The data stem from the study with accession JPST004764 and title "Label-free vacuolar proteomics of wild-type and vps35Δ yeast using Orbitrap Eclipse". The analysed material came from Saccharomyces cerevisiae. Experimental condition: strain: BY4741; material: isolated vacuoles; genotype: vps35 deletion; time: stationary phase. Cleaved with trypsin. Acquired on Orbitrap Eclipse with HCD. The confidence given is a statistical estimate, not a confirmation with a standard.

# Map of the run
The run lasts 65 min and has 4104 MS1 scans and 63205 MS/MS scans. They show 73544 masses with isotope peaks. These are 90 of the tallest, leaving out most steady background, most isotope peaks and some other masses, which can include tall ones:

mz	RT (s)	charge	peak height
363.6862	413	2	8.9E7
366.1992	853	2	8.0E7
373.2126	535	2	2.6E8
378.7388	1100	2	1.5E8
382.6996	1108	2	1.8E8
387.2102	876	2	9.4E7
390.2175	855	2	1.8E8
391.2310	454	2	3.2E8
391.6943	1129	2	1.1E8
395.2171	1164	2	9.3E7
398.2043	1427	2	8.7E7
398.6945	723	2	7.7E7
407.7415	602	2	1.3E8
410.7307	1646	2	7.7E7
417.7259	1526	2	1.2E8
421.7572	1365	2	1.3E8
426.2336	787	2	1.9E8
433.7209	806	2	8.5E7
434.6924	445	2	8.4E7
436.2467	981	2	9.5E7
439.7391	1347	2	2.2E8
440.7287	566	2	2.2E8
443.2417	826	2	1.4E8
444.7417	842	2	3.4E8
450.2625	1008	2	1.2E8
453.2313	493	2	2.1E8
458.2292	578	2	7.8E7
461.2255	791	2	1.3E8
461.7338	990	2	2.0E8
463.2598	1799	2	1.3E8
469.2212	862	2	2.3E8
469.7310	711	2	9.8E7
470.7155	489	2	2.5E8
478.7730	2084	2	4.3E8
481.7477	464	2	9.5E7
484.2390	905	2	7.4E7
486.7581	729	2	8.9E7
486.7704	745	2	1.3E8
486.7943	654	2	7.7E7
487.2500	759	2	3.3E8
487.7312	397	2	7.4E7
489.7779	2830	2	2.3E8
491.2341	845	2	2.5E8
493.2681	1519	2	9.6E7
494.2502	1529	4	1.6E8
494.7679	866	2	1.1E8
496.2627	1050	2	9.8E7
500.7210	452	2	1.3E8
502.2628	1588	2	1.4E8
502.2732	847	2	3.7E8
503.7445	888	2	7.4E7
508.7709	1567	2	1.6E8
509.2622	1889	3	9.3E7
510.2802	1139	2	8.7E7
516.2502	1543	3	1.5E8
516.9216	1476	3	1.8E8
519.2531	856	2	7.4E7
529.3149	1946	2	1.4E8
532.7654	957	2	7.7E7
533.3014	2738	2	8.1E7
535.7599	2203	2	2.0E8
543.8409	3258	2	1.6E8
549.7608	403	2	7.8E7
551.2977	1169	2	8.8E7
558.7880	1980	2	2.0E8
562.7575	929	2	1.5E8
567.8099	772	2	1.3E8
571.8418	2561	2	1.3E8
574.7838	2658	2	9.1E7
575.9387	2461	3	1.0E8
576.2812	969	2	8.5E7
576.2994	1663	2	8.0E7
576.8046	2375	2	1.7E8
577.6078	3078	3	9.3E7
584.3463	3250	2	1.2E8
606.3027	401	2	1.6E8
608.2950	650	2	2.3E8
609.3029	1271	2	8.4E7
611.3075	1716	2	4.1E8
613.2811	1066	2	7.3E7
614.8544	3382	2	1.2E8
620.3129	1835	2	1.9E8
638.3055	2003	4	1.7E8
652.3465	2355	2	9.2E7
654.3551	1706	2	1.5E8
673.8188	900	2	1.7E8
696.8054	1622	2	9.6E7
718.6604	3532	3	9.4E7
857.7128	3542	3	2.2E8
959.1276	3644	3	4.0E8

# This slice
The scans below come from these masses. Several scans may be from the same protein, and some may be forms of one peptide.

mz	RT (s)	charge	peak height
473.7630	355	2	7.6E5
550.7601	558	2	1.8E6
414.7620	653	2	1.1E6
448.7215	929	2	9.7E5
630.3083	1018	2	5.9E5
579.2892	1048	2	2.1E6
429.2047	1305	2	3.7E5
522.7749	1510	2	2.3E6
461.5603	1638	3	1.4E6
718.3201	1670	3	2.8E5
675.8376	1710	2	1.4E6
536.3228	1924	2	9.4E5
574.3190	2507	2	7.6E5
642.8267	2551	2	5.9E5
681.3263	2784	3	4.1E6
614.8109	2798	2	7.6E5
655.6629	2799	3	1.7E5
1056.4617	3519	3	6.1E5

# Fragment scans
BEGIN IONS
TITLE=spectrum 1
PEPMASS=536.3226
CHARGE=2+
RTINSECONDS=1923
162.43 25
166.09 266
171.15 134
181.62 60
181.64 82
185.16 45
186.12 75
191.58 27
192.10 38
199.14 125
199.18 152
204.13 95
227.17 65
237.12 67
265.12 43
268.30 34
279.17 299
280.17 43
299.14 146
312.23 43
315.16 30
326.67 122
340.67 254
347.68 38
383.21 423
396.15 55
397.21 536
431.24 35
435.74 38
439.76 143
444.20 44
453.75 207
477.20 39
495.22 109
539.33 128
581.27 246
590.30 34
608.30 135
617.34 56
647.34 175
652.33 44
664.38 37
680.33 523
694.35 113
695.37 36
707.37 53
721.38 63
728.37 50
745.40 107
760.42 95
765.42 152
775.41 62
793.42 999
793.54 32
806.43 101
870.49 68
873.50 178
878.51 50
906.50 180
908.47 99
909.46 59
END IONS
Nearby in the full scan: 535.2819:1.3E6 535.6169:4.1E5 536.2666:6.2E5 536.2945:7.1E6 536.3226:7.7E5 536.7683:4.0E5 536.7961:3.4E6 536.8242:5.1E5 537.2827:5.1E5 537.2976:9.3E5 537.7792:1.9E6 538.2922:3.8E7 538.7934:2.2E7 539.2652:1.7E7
What it could be: {"VVLLGESAVGK": 0.90}
Marked peaks:
873.50  y9
647.34  y7
171.15  a2
199.14  b2
204.13  y2
760.42  y8
186.12  y2-H2O
312.23  b3
315.16  y7-H2O++

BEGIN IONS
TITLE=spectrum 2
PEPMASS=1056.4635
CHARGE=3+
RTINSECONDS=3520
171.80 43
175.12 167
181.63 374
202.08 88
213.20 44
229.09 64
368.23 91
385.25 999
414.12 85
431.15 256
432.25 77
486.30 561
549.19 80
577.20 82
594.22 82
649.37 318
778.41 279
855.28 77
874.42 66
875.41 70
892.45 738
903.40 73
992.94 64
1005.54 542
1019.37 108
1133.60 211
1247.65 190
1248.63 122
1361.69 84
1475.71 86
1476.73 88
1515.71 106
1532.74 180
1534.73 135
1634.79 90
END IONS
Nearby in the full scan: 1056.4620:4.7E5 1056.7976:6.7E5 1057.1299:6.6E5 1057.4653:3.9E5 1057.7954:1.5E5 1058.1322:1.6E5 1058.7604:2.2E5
What it could be: {"SNNDYYDFMVGNNTGNNNQLNEYTPLR": 0.99}
Marked peaks:
385.25  y3
892.45  y7
486.30  y4
1005.54  y8
649.37  y5
778.41  y6
431.15  b4
1133.60  y9
1247.65  y10
1532.74  y13
175.12  y1
1019.37  b8
1515.71  y13-NH3
368.23  y3-NH3
202.08  b2
1475.71  y12
414.12  b4-NH3
1361.69  y11
594.22  b5
855.28  b7-NH3
875.41  y7-NH3
874.42  y15++
229.09  int(NN)

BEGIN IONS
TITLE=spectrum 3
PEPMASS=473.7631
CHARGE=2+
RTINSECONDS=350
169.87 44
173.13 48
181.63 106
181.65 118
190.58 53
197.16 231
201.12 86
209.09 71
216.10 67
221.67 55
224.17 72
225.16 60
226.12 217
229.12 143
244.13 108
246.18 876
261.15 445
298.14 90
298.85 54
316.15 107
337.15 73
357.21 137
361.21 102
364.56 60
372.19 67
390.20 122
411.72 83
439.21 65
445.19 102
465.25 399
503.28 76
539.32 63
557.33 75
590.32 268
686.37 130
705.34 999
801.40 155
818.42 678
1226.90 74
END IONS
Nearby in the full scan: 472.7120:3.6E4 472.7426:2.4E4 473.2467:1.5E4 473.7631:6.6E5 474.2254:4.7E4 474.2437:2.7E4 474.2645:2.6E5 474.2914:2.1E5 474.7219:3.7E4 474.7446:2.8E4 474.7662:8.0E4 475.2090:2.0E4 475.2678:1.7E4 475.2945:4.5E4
What it could be: {"KIDSLENK": 0.99}
Marked peaks:
705.34  y6
818.42  y7
261.15  y2
465.25  parent-NH3++
590.32  y5
801.40  y7-NH3
229.12  int(ID)
357.21  b3
686.37  b6
390.20  y3
244.13  y2-NH3
316.15  int(IDS)
445.19  int(DSLE)
201.12  int(SL)
503.28  y4
557.33  b5
224.17  b2-H2O
372.19  y3-H2O
539.32  b5-H2O
225.16  b2-NH3
173.13  int(SL-CO)

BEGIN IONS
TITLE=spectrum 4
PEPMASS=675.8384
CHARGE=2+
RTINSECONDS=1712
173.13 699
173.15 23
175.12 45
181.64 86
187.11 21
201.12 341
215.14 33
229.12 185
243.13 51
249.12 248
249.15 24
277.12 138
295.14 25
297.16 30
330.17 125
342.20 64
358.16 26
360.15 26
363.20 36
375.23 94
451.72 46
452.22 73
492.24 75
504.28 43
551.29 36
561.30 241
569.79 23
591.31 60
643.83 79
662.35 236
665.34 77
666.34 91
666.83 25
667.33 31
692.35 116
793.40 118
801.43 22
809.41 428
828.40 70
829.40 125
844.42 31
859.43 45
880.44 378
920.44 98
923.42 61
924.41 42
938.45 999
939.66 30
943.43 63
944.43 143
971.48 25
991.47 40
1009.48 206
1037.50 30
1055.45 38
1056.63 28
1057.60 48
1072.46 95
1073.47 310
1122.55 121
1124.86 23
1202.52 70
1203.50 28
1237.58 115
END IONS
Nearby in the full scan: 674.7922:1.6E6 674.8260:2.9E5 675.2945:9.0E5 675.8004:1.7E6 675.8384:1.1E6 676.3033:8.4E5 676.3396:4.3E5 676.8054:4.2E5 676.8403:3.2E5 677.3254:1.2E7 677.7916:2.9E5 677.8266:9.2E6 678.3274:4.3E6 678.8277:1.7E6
What it could be: {"IDLESTTVESTR": 0.99}
Marked peaks:
880.44  y8
201.12  a2
1009.48  y9
229.12  b2
330.17  int(LES)
1122.55  y10
793.40  y7
692.35  y6
1237.58  y11
492.24  y4
342.20  b3
591.31  y5
175.12  y1
859.43  b8
991.47  y9-H2O
363.20  y3
667.33  parent-NH3++
358.16  int(DLE)
666.83  parent-H2O++

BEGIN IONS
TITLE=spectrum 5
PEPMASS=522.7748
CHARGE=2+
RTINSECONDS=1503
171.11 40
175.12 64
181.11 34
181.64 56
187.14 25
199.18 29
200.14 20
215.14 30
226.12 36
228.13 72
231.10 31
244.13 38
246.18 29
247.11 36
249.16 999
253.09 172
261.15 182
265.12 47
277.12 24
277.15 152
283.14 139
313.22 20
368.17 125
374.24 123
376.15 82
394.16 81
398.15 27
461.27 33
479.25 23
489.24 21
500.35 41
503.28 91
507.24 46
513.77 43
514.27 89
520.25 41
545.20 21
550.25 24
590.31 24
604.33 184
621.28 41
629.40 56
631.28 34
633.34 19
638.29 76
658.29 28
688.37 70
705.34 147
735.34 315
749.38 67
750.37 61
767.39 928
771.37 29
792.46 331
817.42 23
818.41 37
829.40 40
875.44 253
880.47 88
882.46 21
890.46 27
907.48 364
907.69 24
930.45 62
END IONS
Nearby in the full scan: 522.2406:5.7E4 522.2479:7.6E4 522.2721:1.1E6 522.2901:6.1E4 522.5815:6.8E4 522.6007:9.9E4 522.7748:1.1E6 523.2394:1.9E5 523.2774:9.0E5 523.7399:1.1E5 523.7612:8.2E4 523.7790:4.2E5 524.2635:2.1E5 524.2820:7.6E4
What it could be: {"HDYELIVR": 0.99}
Marked peaks:
907.48  y7
792.46  y6
253.09  b2
175.12  y1
629.40  y5
513.77  parent-H2O++
500.35  y4
771.37  b6
658.29  b5
398.15  b3-H2O
890.46  y7-NH3
Probable co-eluting peptide: YIYTELNK (2+), giving y2 261.15, b2 277.15, y3 374.24, y4 503.28, y5 604.33, y6 767.39, y7 880.47

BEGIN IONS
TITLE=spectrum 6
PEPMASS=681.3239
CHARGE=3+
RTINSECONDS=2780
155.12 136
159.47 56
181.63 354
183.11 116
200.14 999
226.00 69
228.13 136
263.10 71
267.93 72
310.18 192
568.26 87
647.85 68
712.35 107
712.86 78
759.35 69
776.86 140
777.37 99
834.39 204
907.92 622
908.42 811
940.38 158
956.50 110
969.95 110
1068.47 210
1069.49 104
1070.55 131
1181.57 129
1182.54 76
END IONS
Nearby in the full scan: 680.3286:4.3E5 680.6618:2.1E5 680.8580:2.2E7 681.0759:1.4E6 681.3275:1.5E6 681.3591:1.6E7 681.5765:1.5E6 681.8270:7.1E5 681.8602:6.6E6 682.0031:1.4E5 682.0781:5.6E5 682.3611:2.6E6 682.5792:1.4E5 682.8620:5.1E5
What it could be: {"NIFDEELLKQEDEEYK": 0.99}
Marked peaks:
200.14  a2
908.42  y14++ iso1
907.92  y14++
1068.47  y8
834.39  y13++
310.18  y2
940.38  y7
776.86  y12++
228.13  b2
1181.57  y9
712.35  y11++
568.26  y4
263.10  int(FD)

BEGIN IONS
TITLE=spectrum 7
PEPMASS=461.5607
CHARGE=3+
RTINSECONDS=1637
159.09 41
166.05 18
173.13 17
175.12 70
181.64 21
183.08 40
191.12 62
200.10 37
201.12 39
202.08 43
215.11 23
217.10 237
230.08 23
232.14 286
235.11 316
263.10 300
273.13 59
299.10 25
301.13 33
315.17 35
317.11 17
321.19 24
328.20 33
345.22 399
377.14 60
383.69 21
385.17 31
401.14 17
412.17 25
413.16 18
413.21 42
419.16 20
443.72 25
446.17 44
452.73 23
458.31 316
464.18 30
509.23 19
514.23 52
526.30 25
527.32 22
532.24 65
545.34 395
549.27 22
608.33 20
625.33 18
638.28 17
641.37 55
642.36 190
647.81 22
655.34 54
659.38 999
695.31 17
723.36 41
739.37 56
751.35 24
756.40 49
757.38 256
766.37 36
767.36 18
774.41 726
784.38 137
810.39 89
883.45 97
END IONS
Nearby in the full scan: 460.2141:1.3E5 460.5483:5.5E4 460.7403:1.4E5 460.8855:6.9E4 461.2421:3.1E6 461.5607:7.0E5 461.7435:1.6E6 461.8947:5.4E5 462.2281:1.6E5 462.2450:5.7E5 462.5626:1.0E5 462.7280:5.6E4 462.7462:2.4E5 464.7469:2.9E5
What it could be: {"AQNWVEELHEK": 0.90}
Marked peaks:
784.38  y6
883.45  y7
655.34  y5
413.21  y3
159.09  W immonium
183.08  b2-NH3
200.10  b2
766.37  y6-H2O
526.30  y4
647.81  y10-NH3++
383.69  y6-H2O++
Probable co-eluting peptide: FDNSLIGR (2+), giving y1 175.12, y2 232.14, b2 263.10, y3 345.22, b3 377.14, y4 458.31, b4 464.18, y5 545.34, y6 659.38, y7 774.41

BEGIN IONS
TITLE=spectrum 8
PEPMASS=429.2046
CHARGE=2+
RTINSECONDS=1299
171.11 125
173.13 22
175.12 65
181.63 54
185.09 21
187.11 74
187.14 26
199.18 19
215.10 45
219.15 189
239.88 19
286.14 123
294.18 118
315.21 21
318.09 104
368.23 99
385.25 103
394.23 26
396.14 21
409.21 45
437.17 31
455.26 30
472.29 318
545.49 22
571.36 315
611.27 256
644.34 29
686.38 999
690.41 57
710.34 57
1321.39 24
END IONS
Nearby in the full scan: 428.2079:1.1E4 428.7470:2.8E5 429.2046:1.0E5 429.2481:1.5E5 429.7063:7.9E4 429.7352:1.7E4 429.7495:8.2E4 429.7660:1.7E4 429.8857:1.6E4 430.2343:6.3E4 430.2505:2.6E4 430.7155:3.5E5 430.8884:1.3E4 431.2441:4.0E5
What it could be: {"FVSDDFK": 0.80}
Marked peaks:
611.27  y5
219.15  a2
294.18  y2
710.34  y6
409.21  y3

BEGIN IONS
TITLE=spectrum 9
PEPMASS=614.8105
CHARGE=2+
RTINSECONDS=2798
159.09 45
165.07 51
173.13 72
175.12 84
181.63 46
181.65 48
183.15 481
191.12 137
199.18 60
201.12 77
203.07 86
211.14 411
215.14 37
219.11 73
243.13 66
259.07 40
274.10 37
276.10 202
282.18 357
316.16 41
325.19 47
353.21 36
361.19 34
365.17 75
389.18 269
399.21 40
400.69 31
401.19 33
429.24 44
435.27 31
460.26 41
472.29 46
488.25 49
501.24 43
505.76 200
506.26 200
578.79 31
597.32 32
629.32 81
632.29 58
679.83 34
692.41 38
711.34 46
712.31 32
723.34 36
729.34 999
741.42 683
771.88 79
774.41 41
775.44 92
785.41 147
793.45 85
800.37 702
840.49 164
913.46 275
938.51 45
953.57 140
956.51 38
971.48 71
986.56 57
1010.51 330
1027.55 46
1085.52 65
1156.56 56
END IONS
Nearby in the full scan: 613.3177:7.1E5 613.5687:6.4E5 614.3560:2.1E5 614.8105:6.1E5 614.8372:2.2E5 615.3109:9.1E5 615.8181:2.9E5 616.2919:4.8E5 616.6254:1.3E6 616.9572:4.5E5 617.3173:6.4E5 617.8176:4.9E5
What it could be: {"FAPLAPMYYR": 0.99}
Marked peaks:
729.34  y5
800.37  y6
282.18  int(APL)
1010.51  y8
913.46  y7
505.76  y8++
506.26  y8++ iso1
191.12  a2
175.12  y1
365.17  y5++
219.11  b2
632.29  y4
429.24  b4
501.24  y3
316.16  b3
353.21  int(APLA)
712.31  y5-NH3
400.69  y6++

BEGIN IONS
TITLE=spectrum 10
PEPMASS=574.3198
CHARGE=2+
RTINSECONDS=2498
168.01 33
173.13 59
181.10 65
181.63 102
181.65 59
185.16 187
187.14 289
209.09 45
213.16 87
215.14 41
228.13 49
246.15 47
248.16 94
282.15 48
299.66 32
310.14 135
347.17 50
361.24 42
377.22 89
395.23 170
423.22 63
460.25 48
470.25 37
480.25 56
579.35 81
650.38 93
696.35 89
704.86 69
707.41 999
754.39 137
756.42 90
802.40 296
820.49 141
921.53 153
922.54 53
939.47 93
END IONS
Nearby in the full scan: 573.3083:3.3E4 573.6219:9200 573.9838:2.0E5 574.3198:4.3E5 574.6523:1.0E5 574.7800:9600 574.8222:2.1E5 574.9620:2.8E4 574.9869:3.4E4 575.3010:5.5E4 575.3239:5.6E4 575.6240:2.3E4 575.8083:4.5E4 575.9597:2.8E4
What it could be: {"EPTIGAAFLTK": 0.99}
Marked peaks:
707.41  y7
921.53  y9
820.49  y8
310.14  b3-H2O
248.16  y2
650.38  y6
579.35  y5
423.22  b4-H2O
480.25  b5-H2O
347.17  int(GAAF)
209.09  b2-H2O
361.24  y3

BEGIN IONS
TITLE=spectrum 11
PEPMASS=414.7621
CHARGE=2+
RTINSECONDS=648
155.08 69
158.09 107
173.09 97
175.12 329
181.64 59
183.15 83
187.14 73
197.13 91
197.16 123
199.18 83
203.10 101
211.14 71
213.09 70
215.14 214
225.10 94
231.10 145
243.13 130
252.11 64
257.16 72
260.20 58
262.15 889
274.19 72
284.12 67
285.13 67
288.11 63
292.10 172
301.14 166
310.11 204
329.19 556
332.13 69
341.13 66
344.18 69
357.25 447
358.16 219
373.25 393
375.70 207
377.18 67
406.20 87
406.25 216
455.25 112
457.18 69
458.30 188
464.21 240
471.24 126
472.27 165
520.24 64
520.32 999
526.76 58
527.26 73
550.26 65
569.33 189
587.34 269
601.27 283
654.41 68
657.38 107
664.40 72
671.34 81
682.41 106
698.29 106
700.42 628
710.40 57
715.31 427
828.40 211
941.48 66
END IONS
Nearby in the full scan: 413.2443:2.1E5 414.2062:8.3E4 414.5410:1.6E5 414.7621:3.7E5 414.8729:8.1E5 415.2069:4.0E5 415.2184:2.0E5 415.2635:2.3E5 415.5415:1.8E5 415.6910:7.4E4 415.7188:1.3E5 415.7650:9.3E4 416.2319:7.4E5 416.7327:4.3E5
What it could be: {"KLETPLK": 0.99}
Marked peaks:
700.42  y6
357.25  y3
587.34  y5
406.25  parent-NH3++
569.33  b5
458.30  y4
472.27  b4
455.25  b4-NH3
682.41  b6
664.40  b6-H2O
344.18  int(LET)
654.41  a6
260.20  y2
Probable co-eluting peptide: GDHFVVR (2+), giving y1 175.12, y2 274.19, b3 310.11, y3 373.25, b4 457.18, y4 520.32, y5 657.38

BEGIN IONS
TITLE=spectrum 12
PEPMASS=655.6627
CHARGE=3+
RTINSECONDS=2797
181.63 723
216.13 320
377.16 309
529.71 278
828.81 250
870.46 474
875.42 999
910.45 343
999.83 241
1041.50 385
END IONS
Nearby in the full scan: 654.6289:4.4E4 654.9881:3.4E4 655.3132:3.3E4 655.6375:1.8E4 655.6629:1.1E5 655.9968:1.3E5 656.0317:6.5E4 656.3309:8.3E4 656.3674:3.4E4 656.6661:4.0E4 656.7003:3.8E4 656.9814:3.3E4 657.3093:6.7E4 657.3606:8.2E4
What it could be: {"SKPFIDHVMSFSIVDDK": 0.90}
Marked peaks:
875.42  y15++
1041.50  y9
910.45  y8
216.13  b2
377.16  y3

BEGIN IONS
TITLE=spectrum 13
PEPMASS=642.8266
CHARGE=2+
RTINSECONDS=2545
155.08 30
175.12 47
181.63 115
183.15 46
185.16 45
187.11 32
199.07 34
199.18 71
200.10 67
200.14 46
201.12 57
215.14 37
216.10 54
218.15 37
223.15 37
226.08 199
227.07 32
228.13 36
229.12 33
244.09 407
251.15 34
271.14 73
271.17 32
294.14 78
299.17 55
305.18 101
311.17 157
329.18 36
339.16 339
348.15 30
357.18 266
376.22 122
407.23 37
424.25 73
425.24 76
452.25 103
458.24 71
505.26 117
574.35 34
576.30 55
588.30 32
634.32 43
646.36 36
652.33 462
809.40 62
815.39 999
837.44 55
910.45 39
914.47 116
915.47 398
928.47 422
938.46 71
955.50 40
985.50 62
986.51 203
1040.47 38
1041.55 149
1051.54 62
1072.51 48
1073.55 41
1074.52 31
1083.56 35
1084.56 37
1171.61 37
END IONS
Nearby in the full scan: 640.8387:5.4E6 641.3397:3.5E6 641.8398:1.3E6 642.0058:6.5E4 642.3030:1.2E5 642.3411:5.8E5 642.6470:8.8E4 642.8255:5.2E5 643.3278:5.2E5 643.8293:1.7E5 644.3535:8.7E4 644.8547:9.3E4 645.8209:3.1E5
What it could be: {"ENLLYFEASAK": 0.99}
Marked peaks:
815.39  y7
652.33  y6
928.47  y8
244.09  b2
339.16  b3-H2O
357.18  b3
226.08  b2-H2O
1041.55  y9
376.22  y4
505.26  y5
452.25  b4-H2O
305.18  y3
201.12  y2-NH3
216.10  a2
200.14  y2-H2O
218.15  y2
228.13  int(NL)
329.18  a3
227.07  b2-NH3
348.15  int(FEA)

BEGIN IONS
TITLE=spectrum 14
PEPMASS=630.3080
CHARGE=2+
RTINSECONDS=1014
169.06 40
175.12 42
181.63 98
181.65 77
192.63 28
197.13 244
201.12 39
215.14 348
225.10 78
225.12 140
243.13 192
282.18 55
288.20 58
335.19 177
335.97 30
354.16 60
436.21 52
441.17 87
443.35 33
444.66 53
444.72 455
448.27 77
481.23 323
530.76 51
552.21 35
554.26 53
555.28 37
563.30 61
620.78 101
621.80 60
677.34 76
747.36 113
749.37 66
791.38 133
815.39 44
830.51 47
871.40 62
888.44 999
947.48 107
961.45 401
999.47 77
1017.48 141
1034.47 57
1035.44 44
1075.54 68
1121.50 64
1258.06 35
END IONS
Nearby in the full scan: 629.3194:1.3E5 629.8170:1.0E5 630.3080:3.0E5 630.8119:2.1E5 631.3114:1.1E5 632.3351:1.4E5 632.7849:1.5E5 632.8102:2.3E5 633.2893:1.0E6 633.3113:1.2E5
What it could be: {"ELEPNNDISTK": 0.99}
Marked peaks:
888.44  y8
444.72  y8++
215.14  a2
243.13  b2
335.19  y3
1017.48  y9
225.12  b2-H2O
791.38  y7
441.17  int(PNND)
448.27  y4
999.47  y9-H2O
677.34  y6
871.40  y8-NH3
563.30  y5
354.16  b3-H2O
554.26  int(PNNDI)
436.21  y8-NH3++
201.12  int(IS)

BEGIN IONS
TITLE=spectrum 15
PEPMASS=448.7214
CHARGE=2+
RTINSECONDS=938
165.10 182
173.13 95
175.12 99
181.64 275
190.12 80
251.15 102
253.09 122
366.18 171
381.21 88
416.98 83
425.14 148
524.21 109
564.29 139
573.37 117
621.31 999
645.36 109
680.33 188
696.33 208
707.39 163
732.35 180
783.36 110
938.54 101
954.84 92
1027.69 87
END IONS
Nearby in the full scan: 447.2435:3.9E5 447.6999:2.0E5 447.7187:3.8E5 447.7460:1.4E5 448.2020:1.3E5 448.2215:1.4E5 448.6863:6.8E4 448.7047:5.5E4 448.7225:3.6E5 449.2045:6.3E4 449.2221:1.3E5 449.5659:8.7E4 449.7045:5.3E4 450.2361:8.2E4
What it could be: {"FQGGAFNR": 0.90}
Marked peaks:
621.31  y6
732.35  y7-NH3
564.29  y5
175.12  y1

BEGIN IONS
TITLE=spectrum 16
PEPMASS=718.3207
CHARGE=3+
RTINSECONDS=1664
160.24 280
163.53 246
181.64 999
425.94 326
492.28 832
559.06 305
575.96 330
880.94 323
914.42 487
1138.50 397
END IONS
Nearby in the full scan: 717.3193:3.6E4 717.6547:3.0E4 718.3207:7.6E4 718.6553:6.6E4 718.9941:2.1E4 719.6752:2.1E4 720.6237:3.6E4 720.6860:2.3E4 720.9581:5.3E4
What it could be: {"KLDEGDAANTGDETEDPFTK": 0.60}
Marked peaks:
492.28  y4
914.42  b9
1138.50  y10

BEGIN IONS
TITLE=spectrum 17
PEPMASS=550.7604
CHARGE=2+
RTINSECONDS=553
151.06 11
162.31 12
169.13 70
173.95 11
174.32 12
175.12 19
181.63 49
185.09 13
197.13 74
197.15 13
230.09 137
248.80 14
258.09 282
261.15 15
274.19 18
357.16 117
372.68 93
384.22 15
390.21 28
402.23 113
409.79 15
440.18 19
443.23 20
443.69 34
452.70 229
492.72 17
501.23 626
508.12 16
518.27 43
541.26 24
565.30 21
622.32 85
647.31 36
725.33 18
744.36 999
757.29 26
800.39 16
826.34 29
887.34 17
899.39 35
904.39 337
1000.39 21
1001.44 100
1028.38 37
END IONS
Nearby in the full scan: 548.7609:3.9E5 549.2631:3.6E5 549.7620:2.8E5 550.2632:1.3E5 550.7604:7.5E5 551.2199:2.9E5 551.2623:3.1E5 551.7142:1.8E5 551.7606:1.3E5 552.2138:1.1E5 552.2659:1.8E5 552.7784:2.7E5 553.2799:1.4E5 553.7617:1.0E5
What it could be: {"VPC[Carbamidomethyl]PEQNTR": 0.99}
Marked peaks:
744.36  y6
501.23  y8++
904.39  y7
258.09  int(PC[Carbamidomethyl])
452.70  y7++
230.09  int(PC[Carbamidomethyl]-CO)
357.16  b3
1001.44  y8
372.68  y6++
197.13  b2
169.13  a2
518.27  y4
647.31  y5
443.69  y7-H2O++
390.21  y3
175.12  y1

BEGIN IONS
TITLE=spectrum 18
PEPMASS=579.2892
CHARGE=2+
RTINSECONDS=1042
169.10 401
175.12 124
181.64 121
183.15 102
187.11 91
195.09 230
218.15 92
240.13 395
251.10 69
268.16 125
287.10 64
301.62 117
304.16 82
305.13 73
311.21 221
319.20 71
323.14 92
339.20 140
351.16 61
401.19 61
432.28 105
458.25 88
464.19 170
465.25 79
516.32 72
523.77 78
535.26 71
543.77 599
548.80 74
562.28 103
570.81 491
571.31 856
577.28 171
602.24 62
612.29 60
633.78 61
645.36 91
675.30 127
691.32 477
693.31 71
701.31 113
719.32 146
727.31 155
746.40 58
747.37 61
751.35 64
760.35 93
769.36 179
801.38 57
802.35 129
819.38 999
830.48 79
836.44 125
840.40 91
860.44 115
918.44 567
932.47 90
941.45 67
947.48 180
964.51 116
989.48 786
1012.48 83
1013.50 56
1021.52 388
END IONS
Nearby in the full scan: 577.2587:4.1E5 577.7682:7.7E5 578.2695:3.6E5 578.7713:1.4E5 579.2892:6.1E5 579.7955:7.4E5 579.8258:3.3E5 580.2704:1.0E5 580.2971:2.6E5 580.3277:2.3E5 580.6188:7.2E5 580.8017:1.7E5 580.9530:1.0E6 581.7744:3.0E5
What it could be: {"APAVQNLC[Carbamidomethyl]ER": 0.99}
Marked peaks:
819.38  y6
989.48  y8
543.77  y9++
918.44  y7
691.32  y5
169.10  b2
240.13  b3
311.21  a4
577.28  y4
464.19  y3
339.20  b4
802.35  y6-NH3
268.16  int(PAV)
175.12  y1
304.16  y2
535.26  y9-NH3++

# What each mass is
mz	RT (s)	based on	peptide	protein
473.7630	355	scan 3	KIDSLENK	INH1
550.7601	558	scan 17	VPC[Carbamidomethyl]PEQNTR	YPT53
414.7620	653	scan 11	KLETPLK	VAC7
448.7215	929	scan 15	FQGGAFNR	VAC7
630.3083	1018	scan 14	ELEPNNDISTK	VAC7
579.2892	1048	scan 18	APAVQNLC[Carbamidomethyl]ER	YPT53
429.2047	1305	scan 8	FVSDDFK (uncertain)	YPT53, if the peptide is right
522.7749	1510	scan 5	HDYELIVR	VAC7
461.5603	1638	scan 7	AQNWVEELHEK	YPT53
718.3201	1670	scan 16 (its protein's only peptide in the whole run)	KLDEGDAANTGDETEDPFTK (uncertain)	UBC6, if the peptide is right (rests on one peptide)
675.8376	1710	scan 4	IDLESTTVESTR	YPT53
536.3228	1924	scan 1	VVLLGESAVGK	YPT53
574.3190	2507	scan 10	EPTIGAAFLTK	YPT53
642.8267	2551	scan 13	ENLLYFEASAK	YPT53
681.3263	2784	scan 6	NIFDEELLKQEDEEYK	GNP1
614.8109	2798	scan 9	FAPLAPMYYR	YPT53
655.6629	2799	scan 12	SKPFIDHVMSFSIVDDK	BRX1
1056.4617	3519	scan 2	SNNDYYDFMVGNNTGNNNQLNEYTPLR	VAC7

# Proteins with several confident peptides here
- Scans 1, 4, 7, 9, 10, 13, 17 and 18: 8 peptides of GTP-binding protein YPT53 (YPT53, P36019). These scans cover residues 15-25, 42-52, 74-83, 103-113, 143-163, 179-187 and 202-213 of its 220 residues. Scan 8 may belong here too.
- Scans 2, 5, 11, 14 and 15: 5 peptides of Vacuolar segregation protein 7 (VAC7, P53950). These scans cover residues 632-642, 835-861, 1047-1061 and 1129-1136 of its 1165 residues.